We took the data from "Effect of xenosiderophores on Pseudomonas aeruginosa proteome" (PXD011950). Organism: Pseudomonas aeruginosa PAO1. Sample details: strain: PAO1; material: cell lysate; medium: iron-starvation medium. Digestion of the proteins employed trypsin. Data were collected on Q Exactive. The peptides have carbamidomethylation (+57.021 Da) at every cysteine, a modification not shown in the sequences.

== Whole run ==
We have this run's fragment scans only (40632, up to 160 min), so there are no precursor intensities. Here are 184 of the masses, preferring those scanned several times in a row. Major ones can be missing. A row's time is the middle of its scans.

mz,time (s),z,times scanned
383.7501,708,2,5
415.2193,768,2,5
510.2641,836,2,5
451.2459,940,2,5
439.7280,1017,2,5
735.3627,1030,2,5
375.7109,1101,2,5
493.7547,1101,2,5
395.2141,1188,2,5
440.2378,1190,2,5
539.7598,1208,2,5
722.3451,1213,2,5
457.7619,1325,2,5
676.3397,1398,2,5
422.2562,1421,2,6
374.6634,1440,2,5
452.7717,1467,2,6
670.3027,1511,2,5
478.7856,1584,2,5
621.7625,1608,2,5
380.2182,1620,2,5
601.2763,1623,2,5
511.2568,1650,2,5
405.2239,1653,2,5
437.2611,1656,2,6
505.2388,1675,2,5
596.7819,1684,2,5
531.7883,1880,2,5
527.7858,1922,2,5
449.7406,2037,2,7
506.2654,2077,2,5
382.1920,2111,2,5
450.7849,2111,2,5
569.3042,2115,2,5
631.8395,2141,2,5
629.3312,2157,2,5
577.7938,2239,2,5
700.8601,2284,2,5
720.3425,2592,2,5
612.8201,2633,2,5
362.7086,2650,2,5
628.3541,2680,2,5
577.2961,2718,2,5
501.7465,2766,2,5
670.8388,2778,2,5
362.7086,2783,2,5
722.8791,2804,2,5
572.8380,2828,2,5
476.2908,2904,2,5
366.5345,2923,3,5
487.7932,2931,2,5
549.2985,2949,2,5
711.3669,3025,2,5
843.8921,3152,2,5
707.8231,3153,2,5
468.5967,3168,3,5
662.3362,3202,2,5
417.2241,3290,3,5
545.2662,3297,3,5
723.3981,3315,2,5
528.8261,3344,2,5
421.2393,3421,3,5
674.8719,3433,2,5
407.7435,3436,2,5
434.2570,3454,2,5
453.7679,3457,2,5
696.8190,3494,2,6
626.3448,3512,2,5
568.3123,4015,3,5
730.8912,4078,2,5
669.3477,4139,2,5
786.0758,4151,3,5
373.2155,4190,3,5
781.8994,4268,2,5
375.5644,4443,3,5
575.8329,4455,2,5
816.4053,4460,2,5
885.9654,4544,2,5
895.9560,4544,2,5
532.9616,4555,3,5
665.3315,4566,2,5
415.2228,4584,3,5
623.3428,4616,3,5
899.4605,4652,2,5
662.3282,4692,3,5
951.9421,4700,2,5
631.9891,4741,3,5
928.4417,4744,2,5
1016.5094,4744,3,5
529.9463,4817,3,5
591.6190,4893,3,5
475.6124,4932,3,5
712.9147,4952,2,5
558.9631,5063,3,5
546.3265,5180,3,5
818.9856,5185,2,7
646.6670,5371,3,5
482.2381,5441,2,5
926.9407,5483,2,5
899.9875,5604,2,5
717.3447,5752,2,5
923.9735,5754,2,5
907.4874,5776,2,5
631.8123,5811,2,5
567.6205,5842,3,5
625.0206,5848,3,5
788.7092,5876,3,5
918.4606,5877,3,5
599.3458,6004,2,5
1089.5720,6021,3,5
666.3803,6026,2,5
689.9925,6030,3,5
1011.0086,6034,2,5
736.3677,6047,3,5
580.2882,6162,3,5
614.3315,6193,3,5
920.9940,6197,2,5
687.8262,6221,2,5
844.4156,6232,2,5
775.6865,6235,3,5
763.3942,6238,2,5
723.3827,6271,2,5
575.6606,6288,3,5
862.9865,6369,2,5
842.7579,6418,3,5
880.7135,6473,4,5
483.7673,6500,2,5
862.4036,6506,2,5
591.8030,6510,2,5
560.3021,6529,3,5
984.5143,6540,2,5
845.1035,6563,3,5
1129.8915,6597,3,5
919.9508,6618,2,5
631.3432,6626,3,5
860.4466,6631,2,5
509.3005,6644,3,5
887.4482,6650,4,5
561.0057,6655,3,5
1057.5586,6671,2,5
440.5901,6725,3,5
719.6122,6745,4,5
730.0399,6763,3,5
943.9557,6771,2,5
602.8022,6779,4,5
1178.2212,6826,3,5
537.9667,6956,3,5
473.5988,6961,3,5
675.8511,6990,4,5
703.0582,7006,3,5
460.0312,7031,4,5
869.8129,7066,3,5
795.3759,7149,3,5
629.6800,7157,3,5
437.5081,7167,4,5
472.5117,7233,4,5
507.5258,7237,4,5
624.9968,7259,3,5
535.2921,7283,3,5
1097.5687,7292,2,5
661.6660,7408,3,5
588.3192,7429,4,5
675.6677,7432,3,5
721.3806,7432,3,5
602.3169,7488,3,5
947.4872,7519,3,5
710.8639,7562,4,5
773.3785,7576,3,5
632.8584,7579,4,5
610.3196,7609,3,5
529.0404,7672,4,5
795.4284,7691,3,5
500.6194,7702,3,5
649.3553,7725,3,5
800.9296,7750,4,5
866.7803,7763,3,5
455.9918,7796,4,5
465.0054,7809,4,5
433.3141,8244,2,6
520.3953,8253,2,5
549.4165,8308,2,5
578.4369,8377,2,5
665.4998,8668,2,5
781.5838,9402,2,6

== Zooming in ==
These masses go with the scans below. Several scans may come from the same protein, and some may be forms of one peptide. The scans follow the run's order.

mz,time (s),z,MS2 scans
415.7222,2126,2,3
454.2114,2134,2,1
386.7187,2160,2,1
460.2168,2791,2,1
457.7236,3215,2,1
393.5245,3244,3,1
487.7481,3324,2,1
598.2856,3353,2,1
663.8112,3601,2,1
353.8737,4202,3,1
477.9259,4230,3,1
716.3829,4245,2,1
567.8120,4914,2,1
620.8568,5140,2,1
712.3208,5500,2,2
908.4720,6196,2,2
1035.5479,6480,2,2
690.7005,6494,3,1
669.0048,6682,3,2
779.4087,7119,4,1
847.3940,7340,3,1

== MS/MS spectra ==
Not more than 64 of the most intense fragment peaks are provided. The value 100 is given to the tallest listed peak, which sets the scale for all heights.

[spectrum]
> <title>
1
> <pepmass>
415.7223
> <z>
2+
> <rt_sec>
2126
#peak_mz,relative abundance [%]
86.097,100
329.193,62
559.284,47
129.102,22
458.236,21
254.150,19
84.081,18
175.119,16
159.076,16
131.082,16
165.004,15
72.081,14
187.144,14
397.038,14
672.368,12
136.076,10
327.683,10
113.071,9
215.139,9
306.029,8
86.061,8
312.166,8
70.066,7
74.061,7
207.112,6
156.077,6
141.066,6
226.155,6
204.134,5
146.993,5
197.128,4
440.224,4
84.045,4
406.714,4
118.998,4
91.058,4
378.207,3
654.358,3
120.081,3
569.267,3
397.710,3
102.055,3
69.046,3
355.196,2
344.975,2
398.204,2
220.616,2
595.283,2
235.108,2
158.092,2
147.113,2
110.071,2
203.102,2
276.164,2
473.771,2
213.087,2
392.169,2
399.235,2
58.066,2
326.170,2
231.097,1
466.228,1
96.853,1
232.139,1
Peaks accounted for: {"175.119": "y1 +R", "232.139": "y2 +G", "329.193": "y3 +P", "458.236": "y4 +E", "559.284": "y5 +T", "672.368": "y6 +L", "159.076": "b2 +GT", "158.092": "y1-NH3", "312.166": "y3-NH3", "440.224": "y4-H2O", "220.616": "y4-H2O^2+", "654.358": "y6-H2O", "327.683": "y6-H2O^2+", "378.207": "y7-H2O^2+", "141.066": "b2-H2O", "254.150": "b3-H2O", "355.196": "b4-H2O", "131.082": "a2", "406.714": "precursor-H2O^2+", "187.144": "internal TL-CO", "197.128": "internal TL-H2O", "203.102": "internal TE-CO", "213.087": "internal TE-H2O", "215.139": "internal TL", "231.097": "internal TE", "70.066": "imm P", "74.061": "imm T", "84.045": "imm E-H2O", "86.097": "imm L/I", "102.055": "imm E"}
Top hit: GTLTEPGR [99%]

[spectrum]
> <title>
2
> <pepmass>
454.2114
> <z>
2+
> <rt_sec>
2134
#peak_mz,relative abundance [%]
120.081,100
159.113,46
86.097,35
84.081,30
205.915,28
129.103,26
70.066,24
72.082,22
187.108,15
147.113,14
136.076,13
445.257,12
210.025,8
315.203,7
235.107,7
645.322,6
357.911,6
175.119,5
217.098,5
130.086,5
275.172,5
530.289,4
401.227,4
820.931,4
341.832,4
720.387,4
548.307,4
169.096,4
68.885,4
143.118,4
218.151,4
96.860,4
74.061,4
Peaks accounted for: {"147.113": "y1 +K", "218.151": "y2 +A", "315.203": "y3 +P", "530.289": "y5 +TN", "645.322": "y6 +D", "129.103": "y1-H2O", "130.086": "y1-NH3", "235.107": "a2", "70.066": "imm P", "74.061": "imm T", "84.081": "imm K-NH3", "120.081": "imm F"}
Top hit: FDDTNPAK [99%]

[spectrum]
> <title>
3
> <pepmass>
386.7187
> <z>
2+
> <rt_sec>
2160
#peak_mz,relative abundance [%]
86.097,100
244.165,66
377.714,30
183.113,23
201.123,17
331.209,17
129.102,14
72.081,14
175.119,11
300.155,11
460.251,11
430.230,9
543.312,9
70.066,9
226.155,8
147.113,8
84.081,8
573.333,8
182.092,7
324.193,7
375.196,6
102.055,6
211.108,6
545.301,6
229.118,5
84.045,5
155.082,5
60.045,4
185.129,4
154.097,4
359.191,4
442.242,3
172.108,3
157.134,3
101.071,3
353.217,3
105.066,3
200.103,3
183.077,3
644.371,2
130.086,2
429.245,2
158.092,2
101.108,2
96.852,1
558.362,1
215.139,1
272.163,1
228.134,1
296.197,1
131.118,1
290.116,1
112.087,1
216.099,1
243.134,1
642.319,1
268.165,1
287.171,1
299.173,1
Peaks accounted for: {"175.119": "y1 +R", "331.209": "y3 +GV", "460.251": "y4 +E", "573.333": "y5 +L", "287.171": "y5^2+", "644.371": "y6 +A", "200.103": "b2 +QA", "158.092": "y1-NH3", "442.242": "y4-H2O", "182.092": "b2-H2O", "183.077": "b2-NH3", "101.071": "a1", "172.108": "a2", "377.714": "precursor-H2O^2+", "157.134": "internal AL-CO", "185.129": "internal AL", "215.139": "internal LE-CO", "243.134": "internal LE", "300.155": "internal LEG", "72.081": "imm V", "84.045": "imm E-H2O", "86.097": "imm L/I", "102.055": "imm E", "112.087": "imm R-NH3"}
Top hit: QALEGVR [85%]; or EVLADPK with an M+1 precursor [5%]

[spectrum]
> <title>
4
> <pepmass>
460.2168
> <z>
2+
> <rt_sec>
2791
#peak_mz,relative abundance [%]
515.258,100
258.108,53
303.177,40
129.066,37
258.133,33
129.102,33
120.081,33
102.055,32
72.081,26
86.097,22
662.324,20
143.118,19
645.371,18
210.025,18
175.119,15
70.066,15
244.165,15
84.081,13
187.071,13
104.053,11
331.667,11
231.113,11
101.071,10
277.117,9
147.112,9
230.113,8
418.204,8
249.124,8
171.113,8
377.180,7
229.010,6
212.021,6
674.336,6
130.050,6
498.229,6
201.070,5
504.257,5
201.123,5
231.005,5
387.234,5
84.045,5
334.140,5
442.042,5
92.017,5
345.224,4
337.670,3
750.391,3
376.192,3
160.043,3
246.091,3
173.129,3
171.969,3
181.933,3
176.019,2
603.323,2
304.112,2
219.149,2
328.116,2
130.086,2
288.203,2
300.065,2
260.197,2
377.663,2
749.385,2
Peaks accounted for: {"175.119": "y1 +R", "303.177": "y3 +GA", "418.204": "y4 +D", "515.258": "y5 +P", "258.133": "y5^2+", "662.324": "y6 +F", "331.667": "y6^2+", "129.066": "b2 +AG", "258.108": "b3 +E", "498.229": "y5-NH3", "249.124": "y5-H2O^2+", "101.071": "a2", "230.113": "a3", "187.071": "internal GE", "277.117": "internal EF", "334.140": "internal GEF", "70.066": "imm P", "84.045": "imm E-H2O", "102.055": "imm E", "120.081": "imm F"}
Top hit: AGEFPDGAR [99%]

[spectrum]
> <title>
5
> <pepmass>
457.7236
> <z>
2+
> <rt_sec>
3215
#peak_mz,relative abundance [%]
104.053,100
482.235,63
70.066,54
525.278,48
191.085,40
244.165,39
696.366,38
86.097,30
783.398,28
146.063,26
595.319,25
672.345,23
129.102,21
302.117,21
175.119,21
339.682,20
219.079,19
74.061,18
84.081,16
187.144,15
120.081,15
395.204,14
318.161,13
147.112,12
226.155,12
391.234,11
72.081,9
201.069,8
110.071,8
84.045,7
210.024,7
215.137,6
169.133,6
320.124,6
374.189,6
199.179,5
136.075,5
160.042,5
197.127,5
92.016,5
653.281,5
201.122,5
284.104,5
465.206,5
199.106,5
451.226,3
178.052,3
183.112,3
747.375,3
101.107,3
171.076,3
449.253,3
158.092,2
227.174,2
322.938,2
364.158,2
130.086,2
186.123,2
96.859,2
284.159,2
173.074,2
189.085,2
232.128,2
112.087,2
Peaks accounted for: {"175.119": "y1 +R", "395.204": "y3 +GY", "482.235": "y4 +S", "595.319": "y5 +L", "696.366": "y6 +T", "783.398": "y7 +S", "219.079": "b2 +MS", "320.124": "b3 +T", "158.092": "y1-NH3", "465.206": "y4-NH3", "339.682": "y6-H2O^2+", "201.069": "b2-H2O", "302.117": "b3-H2O", "191.085": "a2", "183.112": "internal LS-H2O", "187.144": "internal TL-CO", "197.127": "internal TL-H2O", "201.122": "internal LS", "215.137": "internal TL", "74.061": "imm T", "86.097": "imm L/I", "104.053": "imm M", "112.087": "imm R-NH3", "136.075": "imm Y"}
Top hit: MSTLSGYR [99%]

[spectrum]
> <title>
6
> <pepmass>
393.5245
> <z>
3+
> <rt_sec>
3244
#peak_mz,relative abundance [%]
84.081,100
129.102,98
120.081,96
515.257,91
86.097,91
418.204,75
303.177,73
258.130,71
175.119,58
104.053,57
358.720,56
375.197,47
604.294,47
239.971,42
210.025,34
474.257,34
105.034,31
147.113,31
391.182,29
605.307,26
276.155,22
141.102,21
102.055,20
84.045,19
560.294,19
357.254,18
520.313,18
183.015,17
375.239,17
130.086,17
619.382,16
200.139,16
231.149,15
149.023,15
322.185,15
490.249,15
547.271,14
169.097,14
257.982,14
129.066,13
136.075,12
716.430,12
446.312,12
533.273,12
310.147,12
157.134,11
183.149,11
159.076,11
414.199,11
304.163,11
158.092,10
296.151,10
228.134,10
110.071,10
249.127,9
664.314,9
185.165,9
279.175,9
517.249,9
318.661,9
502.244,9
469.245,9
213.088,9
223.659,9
Relative to scan 4, this peptide measures about 259.13 Da heavier. Recurring here: that scan's y1, y3, y4, y5 and y5^2+. Moved by the same mass: scan 4's b3 to 517.249 (b5 here).
Peaks accounted for: {"175.119": "y1 +R", "303.177": "y3 +GA", "418.204": "y4 +D", "515.257": "y5 +P", "258.130": "y5^2+", "517.249": "b5", "664.314": "b6 +F", "158.092": "y1-NH3", "249.127": "y5-H2O^2+", "84.045": "imm E-H2O", "84.081": "imm K-NH3", "102.055": "imm E", "104.053": "imm M", "120.081": "imm F"}
Top hit: MKAGEFPDGAR [99%]
Looks chimeric with: KVFVTGGVDEK [z=3] - y1 147.113, y2 276.155, b3 375.239, y3 391.182, y4 490.249, y5 547.271, y6 604.294

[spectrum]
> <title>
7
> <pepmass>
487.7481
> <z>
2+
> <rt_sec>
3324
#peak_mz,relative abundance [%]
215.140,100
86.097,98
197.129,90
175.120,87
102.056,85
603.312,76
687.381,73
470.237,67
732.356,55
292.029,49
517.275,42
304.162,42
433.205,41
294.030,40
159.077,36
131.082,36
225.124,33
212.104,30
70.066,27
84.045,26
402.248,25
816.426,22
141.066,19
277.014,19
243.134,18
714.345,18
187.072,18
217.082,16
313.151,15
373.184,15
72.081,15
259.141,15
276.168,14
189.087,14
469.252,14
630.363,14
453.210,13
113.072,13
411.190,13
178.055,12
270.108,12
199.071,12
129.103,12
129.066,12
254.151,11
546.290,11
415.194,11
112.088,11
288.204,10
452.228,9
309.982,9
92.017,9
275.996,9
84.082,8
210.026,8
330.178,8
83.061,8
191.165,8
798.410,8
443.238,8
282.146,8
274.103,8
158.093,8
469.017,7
Peaks accounted for: {"175.120": "y1 +R", "288.204": "y2 +L", "402.248": "y3 +N", "517.275": "y4 +D", "259.141": "y4^2+", "630.363": "y5 +L", "687.381": "y6 +G", "816.426": "y7 +E", "452.228": "y8^2+ +S", "159.077": "b2 +AS", "158.093": "y1-NH3", "798.410": "y7-H2O", "141.066": "b2-H2O", "270.108": "b3-H2O", "131.082": "a2", "274.103": "internal SEG", "84.045": "imm E-H2O", "86.097": "imm L/I", "102.056": "imm E", "112.088": "imm R-NH3"}
Top hit: ASEGLDNLR [99%]

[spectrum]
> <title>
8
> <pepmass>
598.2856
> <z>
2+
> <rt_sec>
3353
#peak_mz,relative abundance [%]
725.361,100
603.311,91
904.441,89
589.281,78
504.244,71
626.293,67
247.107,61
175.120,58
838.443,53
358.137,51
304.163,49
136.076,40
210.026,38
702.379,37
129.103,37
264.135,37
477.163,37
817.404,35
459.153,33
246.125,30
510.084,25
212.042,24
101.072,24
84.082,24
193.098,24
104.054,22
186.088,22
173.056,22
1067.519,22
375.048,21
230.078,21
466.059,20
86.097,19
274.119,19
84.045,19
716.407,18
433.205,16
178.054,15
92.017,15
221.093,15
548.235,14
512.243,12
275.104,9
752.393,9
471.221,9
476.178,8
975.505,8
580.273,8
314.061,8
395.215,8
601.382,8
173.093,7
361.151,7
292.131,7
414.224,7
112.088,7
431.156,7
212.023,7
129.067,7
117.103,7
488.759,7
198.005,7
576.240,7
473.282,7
Peaks accounted for: {"175.120": "y1 +R", "304.163": "y2 +E", "433.205": "y3 +E", "504.244": "y4 +A", "603.311": "y5 +V", "702.379": "y6 +V", "817.404": "y7 +D", "904.441": "y8 +S", "292.131": "b2 +QY", "274.119": "b2-H2O", "275.104": "b2-NH3", "361.151": "b3-H2O", "476.178": "b4-H2O", "477.163": "b4-NH3", "576.240": "b5-NH3", "101.072": "a1", "264.135": "a2", "589.281": "precursor-H2O^2+", "84.045": "imm E-H2O", "112.088": "imm R-NH3", "136.076": "imm Y"}
Top hit: QYSDVVAEER [99%]

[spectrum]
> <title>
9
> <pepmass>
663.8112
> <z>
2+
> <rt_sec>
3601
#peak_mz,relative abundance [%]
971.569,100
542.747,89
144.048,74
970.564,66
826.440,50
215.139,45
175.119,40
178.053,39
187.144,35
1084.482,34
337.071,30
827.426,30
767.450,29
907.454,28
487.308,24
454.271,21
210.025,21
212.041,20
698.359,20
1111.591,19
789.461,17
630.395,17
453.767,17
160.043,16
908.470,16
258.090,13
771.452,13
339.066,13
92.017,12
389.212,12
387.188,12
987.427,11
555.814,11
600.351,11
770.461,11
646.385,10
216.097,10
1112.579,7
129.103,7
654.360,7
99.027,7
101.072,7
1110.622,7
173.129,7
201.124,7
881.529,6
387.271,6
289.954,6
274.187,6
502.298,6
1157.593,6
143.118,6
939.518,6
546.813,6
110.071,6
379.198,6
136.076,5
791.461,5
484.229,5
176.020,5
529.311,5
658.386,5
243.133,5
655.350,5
Peaks accounted for: {"175.119": "y1 +R", "484.229": "y4 +DGH", "698.359": "y6 +TL", "987.427": "y8 +CE", "1084.482": "y9 +P", "542.747": "y9^2+", "243.133": "b2 +EL", "215.139": "a2", "387.188": "internal TLDG", "110.071": "imm H"}
Top hit: ELPCETLDGHR [98%]
Looks chimeric with: TNTELHKDLVR [z=2] - b2 216.097, y2 274.187, y3 387.271, y4 502.298, y5 630.395, y6 767.450, y9 1110.622

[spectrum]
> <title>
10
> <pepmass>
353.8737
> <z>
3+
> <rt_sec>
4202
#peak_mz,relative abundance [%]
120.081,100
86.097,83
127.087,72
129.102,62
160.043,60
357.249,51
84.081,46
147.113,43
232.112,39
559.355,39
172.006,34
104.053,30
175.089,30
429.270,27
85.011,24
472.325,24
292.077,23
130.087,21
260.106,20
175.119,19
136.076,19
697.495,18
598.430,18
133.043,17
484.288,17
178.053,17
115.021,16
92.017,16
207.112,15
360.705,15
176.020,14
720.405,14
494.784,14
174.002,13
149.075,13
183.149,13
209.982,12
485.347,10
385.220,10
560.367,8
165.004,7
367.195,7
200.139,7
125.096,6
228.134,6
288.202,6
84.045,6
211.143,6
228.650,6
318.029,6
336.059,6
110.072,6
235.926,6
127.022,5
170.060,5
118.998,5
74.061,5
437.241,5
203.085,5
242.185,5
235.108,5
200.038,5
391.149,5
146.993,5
Peaks accounted for: {"147.113": "y1 +K", "74.061": "y1^2+", "357.249": "y3 +PL", "485.347": "y4 +K", "598.430": "y5 +L", "697.495": "y6 +V", "429.270": "y7^2+ +C", "494.784": "y8^2+ +M", "203.085": "b2 +AM", "129.102": "y1-H2O", "130.087": "y1-NH3", "242.185": "y2-H2O", "175.089": "a2", "391.149": "internal MCV", "84.081": "imm K-NH3", "86.097": "imm L/I", "104.053": "imm M", "133.043": "imm C(cam)"}
Top hit: AMCVLKPLK [99%]

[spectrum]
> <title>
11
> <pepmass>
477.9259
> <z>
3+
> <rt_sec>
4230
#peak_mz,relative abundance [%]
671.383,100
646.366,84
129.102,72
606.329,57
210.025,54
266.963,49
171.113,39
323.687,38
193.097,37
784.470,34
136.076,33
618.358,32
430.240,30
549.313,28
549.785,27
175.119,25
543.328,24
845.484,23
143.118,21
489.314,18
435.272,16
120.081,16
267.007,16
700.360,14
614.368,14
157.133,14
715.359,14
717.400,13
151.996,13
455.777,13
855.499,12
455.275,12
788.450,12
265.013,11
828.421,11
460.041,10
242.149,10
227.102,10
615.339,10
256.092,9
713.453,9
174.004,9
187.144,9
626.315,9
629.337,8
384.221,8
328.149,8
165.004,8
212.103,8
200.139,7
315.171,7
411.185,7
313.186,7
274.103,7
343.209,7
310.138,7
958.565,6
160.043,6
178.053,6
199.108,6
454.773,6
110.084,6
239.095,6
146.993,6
Peaks accounted for: {"175.119": "y1 +R", "435.272": "y3 +FL", "549.313": "y4 +N", "646.366": "y5 +P", "323.687": "y5^2+", "717.400": "y6 +A", "788.450": "y7 +A", "313.186": "b3 +SKP", "715.359": "b7", "315.171": "y5-NH3^2+", "199.108": "b2-NH3", "626.315": "b6-H2O", "310.138": "internal PET-H2O", "328.149": "internal PET", "120.081": "imm F"}
Top hit: SKPETTAAPNFLR [99%]
Looks chimeric with: VAIGALSAPR [z=2] - b2 171.113, y3 343.209, y4 430.240, y5 543.328, y7 671.383, y8 784.470, y9 855.499

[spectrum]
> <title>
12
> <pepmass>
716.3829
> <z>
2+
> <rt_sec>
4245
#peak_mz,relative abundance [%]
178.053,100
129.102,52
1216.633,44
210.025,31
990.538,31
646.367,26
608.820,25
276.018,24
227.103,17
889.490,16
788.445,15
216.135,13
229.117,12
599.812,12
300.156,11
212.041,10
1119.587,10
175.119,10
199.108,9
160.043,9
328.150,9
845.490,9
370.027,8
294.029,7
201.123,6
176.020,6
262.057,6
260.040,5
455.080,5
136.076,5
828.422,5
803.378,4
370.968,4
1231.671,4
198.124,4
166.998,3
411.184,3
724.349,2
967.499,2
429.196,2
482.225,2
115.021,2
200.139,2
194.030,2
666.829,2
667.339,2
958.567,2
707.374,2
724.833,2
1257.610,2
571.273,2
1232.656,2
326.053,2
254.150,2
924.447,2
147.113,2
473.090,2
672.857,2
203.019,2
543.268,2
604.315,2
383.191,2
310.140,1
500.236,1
Same neutral mass as scan 11, in a different charge state and at about the same time. Recurring here: scan 11's y1, y5 and y7.
Peaks accounted for: {"175.119": "y1 +R", "646.367": "y5", "788.445": "y7 +AA", "889.490": "y8 +T", "990.538": "y9 +T", "1119.587": "y10 +E", "1216.633": "y11 +P", "608.820": "y11^2+", "216.135": "b2 +SK", "599.812": "y11-H2O^2+", "198.124": "b2-H2O", "199.108": "b2-NH3", "707.374": "precursor-H2O^2+", "310.140": "internal PET-H2O", "328.150": "internal PET", "429.196": "internal PETT", "500.236": "internal PETTA", "571.273": "internal PETTAA"}
Top hit: SKPETTAAPNFLR [99%]

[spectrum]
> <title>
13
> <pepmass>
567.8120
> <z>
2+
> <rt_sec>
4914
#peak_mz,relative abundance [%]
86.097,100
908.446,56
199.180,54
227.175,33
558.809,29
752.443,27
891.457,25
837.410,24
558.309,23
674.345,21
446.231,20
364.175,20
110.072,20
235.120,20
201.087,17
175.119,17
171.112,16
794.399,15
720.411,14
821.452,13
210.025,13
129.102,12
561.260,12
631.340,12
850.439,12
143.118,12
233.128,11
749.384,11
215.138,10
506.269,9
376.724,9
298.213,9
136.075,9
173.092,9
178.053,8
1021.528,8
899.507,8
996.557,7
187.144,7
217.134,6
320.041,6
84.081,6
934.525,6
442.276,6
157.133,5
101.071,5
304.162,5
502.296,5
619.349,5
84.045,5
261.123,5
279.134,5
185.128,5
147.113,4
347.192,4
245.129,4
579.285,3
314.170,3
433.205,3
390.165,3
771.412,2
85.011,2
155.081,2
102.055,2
Peaks accounted for: {"175.119": "y1 +R", "304.162": "y2 +E", "433.205": "y3 +E", "561.260": "y4 +Q", "674.345": "y5 +L", "837.410": "y6 +Y", "908.446": "y7 +A", "1021.528": "y8 +L", "227.175": "b2 +LL", "298.213": "b3 +A", "199.180": "a2", "558.809": "precursor-H2O^2+", "157.133": "internal LA-CO", "185.128": "internal LA", "84.045": "imm E-H2O", "86.097": "imm L/I", "101.071": "imm Q", "102.055": "imm E", "136.075": "imm Y"}
Top hit: LLAYLQEER [99%]

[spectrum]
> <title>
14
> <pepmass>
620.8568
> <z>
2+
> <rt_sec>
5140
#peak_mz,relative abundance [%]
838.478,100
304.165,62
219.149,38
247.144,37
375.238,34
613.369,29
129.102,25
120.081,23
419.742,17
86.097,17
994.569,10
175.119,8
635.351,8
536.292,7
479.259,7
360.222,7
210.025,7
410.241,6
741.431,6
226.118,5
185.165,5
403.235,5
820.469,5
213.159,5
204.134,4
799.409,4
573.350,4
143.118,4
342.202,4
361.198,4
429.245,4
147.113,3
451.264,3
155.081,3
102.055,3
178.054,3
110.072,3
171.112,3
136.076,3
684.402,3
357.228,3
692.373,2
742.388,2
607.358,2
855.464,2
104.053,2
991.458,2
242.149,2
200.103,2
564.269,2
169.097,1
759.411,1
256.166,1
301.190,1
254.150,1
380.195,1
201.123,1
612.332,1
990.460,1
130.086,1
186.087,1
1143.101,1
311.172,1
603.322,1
Peaks accounted for: {"147.113": "y1 +K", "204.134": "y2 +G", "360.222": "y4 +GV", "613.369": "y7 +PGV", "684.402": "y8 +A", "741.431": "y9 +G", "838.478": "y10 +P", "419.742": "y10^2+", "994.569": "y12 +GV", "247.144": "b2 +FV", "304.165": "b3 +G", "403.235": "b4 +V", "129.102": "y1-H2O", "130.086": "y1-NH3", "219.149": "a2", "375.238": "a4", "612.332": "precursor-NH3^2+", "155.081": "internal PG", "169.097": "internal AP", "226.118": "internal PGA", "254.150": "internal GVP", "256.166": "internal VGV", "311.172": "internal GVPG", "380.195": "internal PGAPG", "410.241": "internal PGVGV", "479.259": "internal PGAPGV", "120.081": "imm F"}
Top hit: FVGVPGAPGVGVGK [99%]

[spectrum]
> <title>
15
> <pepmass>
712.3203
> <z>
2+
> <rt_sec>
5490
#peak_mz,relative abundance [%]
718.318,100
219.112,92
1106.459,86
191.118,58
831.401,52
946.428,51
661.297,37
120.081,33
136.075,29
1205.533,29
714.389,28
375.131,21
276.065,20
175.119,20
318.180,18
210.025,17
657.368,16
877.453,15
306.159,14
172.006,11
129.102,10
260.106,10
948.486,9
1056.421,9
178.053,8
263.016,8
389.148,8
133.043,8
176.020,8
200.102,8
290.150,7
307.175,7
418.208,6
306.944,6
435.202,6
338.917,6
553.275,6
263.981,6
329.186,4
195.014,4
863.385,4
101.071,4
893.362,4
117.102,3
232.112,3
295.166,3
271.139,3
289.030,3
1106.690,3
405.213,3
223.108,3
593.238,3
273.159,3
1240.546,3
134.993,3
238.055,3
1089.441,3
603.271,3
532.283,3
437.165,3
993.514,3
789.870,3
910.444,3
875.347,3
Peaks accounted for: {"175.119": "y1 +R", "306.159": "y2 +M", "435.202": "y3 +E", "661.297": "y5 +PE", "718.318": "y6 +G", "831.401": "y7 +L", "946.428": "y8 +D", "1106.459": "y9 +C", "1205.533": "y10 +V", "603.271": "y10^2+", "219.112": "b2 +AF", "318.180": "b3 +V", "593.238": "b5 +CD", "1089.441": "y9-NH3", "191.118": "a2", "232.112": "internal VC-CO", "260.106": "internal VC", "276.065": "internal CD", "375.131": "internal VCD", "389.148": "internal CDL", "120.081": "imm F", "133.043": "imm C(cam)"}
Top hit: AFVCDLGPEEMR [99%]

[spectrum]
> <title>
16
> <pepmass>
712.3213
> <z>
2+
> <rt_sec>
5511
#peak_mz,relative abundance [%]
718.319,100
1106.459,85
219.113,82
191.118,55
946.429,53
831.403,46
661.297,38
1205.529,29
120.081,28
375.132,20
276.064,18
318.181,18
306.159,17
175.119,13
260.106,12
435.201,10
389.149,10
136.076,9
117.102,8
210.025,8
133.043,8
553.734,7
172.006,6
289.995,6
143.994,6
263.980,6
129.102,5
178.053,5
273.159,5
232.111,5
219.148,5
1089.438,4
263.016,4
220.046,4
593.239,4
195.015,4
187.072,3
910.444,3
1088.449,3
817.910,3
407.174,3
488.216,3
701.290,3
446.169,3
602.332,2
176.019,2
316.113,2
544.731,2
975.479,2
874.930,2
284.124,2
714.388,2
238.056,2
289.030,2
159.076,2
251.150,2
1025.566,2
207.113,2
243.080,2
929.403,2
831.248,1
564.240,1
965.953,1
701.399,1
Same precursor as scan 15 and at about the same time. Shared peaks include that scan's y2, y3, y5, y6, y7, y8, y9 and y10.
Peaks accounted for: {"175.119": "y1 +R", "306.159": "y2 +M", "435.201": "y3 +E", "564.240": "y4 +E", "661.297": "y5 +P", "718.319": "y6 +G", "831.403": "y7 +L", "946.429": "y8 +D", "1106.459": "y9 +C", "553.734": "y9^2+", "1205.529": "y10 +V", "219.113": "b2 +AF", "318.181": "b3 +V", "593.239": "b5 +CD", "701.290": "y6-NH3", "929.403": "y8-NH3", "1088.449": "y9-H2O", "1089.438": "y9-NH3", "544.731": "y9-H2O^2+", "191.118": "a2", "232.111": "internal VC-CO", "260.106": "internal VC", "276.064": "internal CD", "284.124": "internal GPE", "375.132": "internal VCD", "389.149": "internal CDL", "407.174": "internal FVC", "446.169": "internal CDLG", "488.216": "internal VCDL", "120.081": "imm F", "133.043": "imm C(cam)"}
Top hit: AFVCDLGPEEMR [99%]

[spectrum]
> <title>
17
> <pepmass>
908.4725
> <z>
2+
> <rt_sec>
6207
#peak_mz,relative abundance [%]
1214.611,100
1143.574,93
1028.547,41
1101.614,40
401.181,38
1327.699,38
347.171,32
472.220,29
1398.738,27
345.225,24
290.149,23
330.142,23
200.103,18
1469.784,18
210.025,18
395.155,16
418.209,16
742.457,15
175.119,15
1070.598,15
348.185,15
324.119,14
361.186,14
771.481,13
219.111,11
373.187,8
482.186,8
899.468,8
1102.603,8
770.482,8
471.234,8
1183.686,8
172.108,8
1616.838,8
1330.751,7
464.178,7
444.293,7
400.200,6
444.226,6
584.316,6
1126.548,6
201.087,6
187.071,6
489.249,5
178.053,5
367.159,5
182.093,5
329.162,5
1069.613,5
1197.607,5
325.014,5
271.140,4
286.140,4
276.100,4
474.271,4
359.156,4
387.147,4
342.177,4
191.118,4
Peaks accounted for: -
Top hit: not identified

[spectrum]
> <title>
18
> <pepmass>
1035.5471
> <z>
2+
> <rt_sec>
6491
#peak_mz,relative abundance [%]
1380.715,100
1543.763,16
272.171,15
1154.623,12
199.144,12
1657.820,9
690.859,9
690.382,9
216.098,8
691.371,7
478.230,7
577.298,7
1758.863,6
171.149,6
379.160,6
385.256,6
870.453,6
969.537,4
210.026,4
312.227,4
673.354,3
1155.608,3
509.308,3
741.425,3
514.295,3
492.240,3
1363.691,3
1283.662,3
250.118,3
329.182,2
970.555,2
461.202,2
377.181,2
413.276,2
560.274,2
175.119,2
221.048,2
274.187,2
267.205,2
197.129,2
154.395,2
Peaks accounted for: {"175.119": "y1 +R", "272.171": "y2 +P", "385.256": "y3 +L", "514.295": "y4 +E", "741.425": "y6 +NL", "969.537": "y8 +VE", "1154.623": "y10 +GQ", "1283.662": "y11 +E", "1380.715": "y12 +P", "690.859": "y12^2+", "1543.763": "y13 +Y", "1657.820": "y14 +N", "1758.863": "y15 +T", "199.144": "b2 +VV", "312.227": "b3 +I", "413.276": "b4 +T", "690.382": "b6 +NY", "1363.691": "y12-NH3", "509.308": "b5-H2O", "673.354": "b6-NH3", "171.149": "a2", "216.098": "internal TN", "329.182": "internal ITN", "379.160": "internal TNY"}
Top hit: VVITNYPEGQVENLELPR [99%]

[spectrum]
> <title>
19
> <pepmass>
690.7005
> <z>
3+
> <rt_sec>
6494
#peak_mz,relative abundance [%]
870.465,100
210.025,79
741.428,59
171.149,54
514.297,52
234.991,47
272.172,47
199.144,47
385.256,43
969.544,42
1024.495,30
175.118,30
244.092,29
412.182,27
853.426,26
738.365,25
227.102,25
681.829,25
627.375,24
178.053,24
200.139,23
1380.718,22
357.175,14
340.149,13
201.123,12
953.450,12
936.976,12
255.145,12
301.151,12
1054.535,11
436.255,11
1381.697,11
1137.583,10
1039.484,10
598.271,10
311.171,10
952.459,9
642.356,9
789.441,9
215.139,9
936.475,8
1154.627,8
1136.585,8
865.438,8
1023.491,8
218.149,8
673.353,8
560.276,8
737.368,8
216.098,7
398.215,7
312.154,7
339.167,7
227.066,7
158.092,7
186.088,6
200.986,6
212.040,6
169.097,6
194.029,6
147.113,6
The same neutral mass as scan 18, at another charge and at about the same time. Recurring here: that scan's y1, y2, y3, y4, y6, y8, y10 and y12.
Peaks accounted for: {"175.118": "y1 +R", "272.172": "y2 +P", "385.256": "y3 +L", "514.297": "y4 +E", "627.375": "y5 +L", "741.428": "y6 +N", "870.465": "y7 +E", "969.544": "y8 +V", "1154.627": "y10 +GQ", "1380.718": "y12 +PE", "936.475": "y16^2+", "199.144": "b2 +VV", "158.092": "y1-NH3", "255.145": "y2-NH3", "853.426": "y7-NH3", "1136.585": "y10-H2O", "1137.583": "y10-NH3", "673.353": "b6-NH3", "171.149": "a2", "186.088": "internal GQ", "215.139": "internal IT", "216.098": "internal TN", "227.102": "internal PE", "244.092": "internal EN", "339.167": "internal QVE-H2O", "357.175": "internal QVE", "412.182": "internal PEGQ", "936.976": "y16^2+ iso1"}
Top hit: VVITNYPEGQVENLELPR [99%]

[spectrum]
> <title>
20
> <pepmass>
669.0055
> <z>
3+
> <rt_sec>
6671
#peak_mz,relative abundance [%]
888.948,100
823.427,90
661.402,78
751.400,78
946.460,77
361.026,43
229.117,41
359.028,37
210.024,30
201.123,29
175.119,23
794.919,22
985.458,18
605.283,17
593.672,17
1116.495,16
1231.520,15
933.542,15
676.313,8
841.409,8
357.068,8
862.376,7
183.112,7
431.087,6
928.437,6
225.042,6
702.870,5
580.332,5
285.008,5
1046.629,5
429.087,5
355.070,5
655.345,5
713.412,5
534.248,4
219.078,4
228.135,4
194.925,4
Peaks accounted for: {"175.119": "y1 +R", "661.402": "y5", "580.332": "y9^2+", "702.870": "y11^2+ +NM", "751.400": "y12^2+ +P", "794.919": "y13^2+ +S", "823.427": "y14^2+ +G", "888.948": "y15^2+ +M", "946.460": "y16^2+ +D", "229.117": "b2 +ID", "201.123": "a2", "228.135": "internal NL"}
Top hit: IDMGSPNMNLRDPILYR [99%]

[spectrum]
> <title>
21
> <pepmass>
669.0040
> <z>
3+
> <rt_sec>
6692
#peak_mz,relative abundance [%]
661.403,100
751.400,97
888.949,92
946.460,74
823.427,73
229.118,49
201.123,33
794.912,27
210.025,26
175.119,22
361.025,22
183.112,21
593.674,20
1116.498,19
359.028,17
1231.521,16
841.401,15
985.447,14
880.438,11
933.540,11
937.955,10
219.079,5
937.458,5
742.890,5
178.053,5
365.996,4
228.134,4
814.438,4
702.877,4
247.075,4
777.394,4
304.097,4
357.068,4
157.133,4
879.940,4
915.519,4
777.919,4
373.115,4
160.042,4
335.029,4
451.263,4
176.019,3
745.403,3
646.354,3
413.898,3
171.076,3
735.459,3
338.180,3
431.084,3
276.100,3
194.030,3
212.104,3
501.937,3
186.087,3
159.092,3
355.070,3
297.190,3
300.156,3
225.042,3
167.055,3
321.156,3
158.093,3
The same precursor as scan 20 and at about the same time. Recurring here: that scan's y1, y5, y11^2+, y12^2+, y13^2+, y14^2+, y15^2+ and y16^2+.
Peaks accounted for: {"175.119": "y1 +R", "338.180": "y2 +Y", "451.263": "y3 +L", "661.403": "y5 +PI", "702.877": "y11^2+", "751.400": "y12^2+ +P", "794.912": "y13^2+ +S", "823.427": "y14^2+ +G", "888.949": "y15^2+ +M", "946.460": "y16^2+ +D", "229.118": "b2 +ID", "158.093": "y1-NH3", "321.156": "y2-NH3", "742.890": "y12-NH3^2+", "879.940": "y15-H2O^2+", "880.438": "y15-NH3^2+", "937.458": "y16-H2O^2+", "937.955": "y16-NH3^2+", "201.123": "a2", "212.104": "internal PN", "219.079": "internal DM-CO", "228.134": "internal NL", "247.075": "internal DM", "276.100": "internal MGS", "304.097": "internal DMG"}
Top hit: IDMGSPNMNLRDPILYR [99%]

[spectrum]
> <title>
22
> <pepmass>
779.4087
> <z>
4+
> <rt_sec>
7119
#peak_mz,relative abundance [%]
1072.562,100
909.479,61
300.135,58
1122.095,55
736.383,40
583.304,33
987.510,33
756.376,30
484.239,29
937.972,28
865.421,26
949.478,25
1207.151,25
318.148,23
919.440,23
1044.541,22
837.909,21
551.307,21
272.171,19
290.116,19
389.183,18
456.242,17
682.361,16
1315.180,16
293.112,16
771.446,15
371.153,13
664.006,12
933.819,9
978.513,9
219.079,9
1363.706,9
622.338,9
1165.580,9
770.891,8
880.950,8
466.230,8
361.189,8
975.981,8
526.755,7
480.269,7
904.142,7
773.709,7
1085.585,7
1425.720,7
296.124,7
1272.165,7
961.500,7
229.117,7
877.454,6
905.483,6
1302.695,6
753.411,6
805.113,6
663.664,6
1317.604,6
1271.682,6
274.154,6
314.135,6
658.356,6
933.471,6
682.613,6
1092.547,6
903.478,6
Peaks accounted for: {"272.171": "y2 +PR", "480.269": "y4 +AH", "551.307": "y5 +A", "622.338": "y6 +A", "736.383": "y7 +N", "865.421": "y8 +E", "978.513": "y9 +L", "1092.547": "y10 +N", "1302.695": "y12 +PL", "909.479": "y16^2+", "937.972": "y17^2+ +G", "987.510": "y18^2+ +V", "1072.562": "y20^2+ +GL", "1122.095": "y21^2+ +V", "1207.151": "y23^2+ +GL", "805.113": "y23^3+", "1271.682": "y24^2+ +E", "1315.180": "y25^2+ +S", "1363.706": "y26^2+ +P", "318.148": "b3 +VSM", "389.183": "b4 +A", "961.500": "y9-NH3", "300.135": "b3-H2O", "361.189": "a4", "219.079": "internal SM", "290.116": "internal SMA", "296.124": "internal PSE-H2O", "314.135": "internal PSE", "371.153": "internal PSEG", "484.239": "internal PSEGL", "583.304": "internal PSEGLV"}
Top hit: VSMAPSEGLVGLVGTREEPLNLENAAAHPR [99%]

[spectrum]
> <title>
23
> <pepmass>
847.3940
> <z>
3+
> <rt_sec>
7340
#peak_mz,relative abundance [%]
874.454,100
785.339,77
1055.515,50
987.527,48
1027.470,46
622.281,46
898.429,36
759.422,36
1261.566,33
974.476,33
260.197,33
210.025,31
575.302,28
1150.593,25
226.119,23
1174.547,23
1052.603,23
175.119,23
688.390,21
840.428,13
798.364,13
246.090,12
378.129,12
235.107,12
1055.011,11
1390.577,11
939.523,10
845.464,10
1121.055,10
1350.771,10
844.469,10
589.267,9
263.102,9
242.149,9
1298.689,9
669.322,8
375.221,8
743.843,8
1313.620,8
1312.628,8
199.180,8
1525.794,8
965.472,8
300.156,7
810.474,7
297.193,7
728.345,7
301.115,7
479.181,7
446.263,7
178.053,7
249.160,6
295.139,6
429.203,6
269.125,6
Peaks accounted for: {"260.197": "y2 +IK", "375.221": "y3 +D", "446.263": "y4 +A", "575.302": "y5 +E", "688.390": "y6 +I", "759.422": "y7 +A", "874.454": "y8 +D", "987.527": "y9 +I", "1150.593": "y10 +Y", "974.476": "y17^2+", "798.364": "y21^3+", "263.102": "b2 +FD", "378.129": "b3 +D", "479.181": "b4 +T", "1390.577": "b12", "965.472": "y17-H2O^2+", "235.107": "a2", "297.193": "internal PAK", "300.156": "internal IDA", "669.322": "internal PAKEDQ"}
Top hit: FDDTNPAKEDQEYIDAIEADIK [99%]

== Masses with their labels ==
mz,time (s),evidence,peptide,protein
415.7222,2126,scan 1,GTLTEPGR,glnS
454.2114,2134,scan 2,FDDTNPAK,glnS
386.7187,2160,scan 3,QALEGVR,ptsP
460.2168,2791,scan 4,AGEFPDGAR,glnS
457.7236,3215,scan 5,MSTLSGYR,glnS
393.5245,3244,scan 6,MKAGEFPDGAR,glnS
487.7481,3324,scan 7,ASEGLDNLR,ptsP
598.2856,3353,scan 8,QYSDVVAEER,ptsP
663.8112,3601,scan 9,ELPCETLDGHR,ptsP
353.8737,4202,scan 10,AMCVLKPLK,glnS
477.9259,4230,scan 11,SKPETTAAPNFLR,glnS
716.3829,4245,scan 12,SKPETTAAPNFLR,glnS
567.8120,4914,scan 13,LLAYLQEER,ptsP
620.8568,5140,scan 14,FVGVPGAPGVGVGK,ptsP
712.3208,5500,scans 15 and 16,AFVCDLGPEEMR,glnS
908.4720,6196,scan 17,unlabelled,-
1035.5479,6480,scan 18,VVITNYPEGQVENLELPR,glnS
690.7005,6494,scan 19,VVITNYPEGQVENLELPR,glnS
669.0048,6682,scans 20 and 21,IDMGSPNMNLRDPILYR,glnS
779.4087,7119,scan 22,VSMAPSEGLVGLVGTREEPLNLENAAAHPR,ptsP
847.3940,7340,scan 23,FDDTNPAKEDQEYIDAIEADIK,glnS

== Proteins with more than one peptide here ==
- Scans 1, 2, 4, 5, 6, 10, 11, 12, 15, 16, 18, 19, 20, 21 and 23: 11 peptides of Glutamine--tRNA ligase (glnS, Q9I2U8). These scans cover residues 2-14, 67-88, 121-132, 136-143, 162-172, 178-194, 292-299 and 344-370 of its 556 residues.
- Scans 3, 7, 8, 9, 13, 14 and 22: 7 peptides of phosphoenolpyruvate--protein phosphotransferase (ptsP, G3XD36). These scans cover residues 66-95, 178-191, 221-227, 312-320, 412-421, 432-442 and 553-561 of its 759 residues.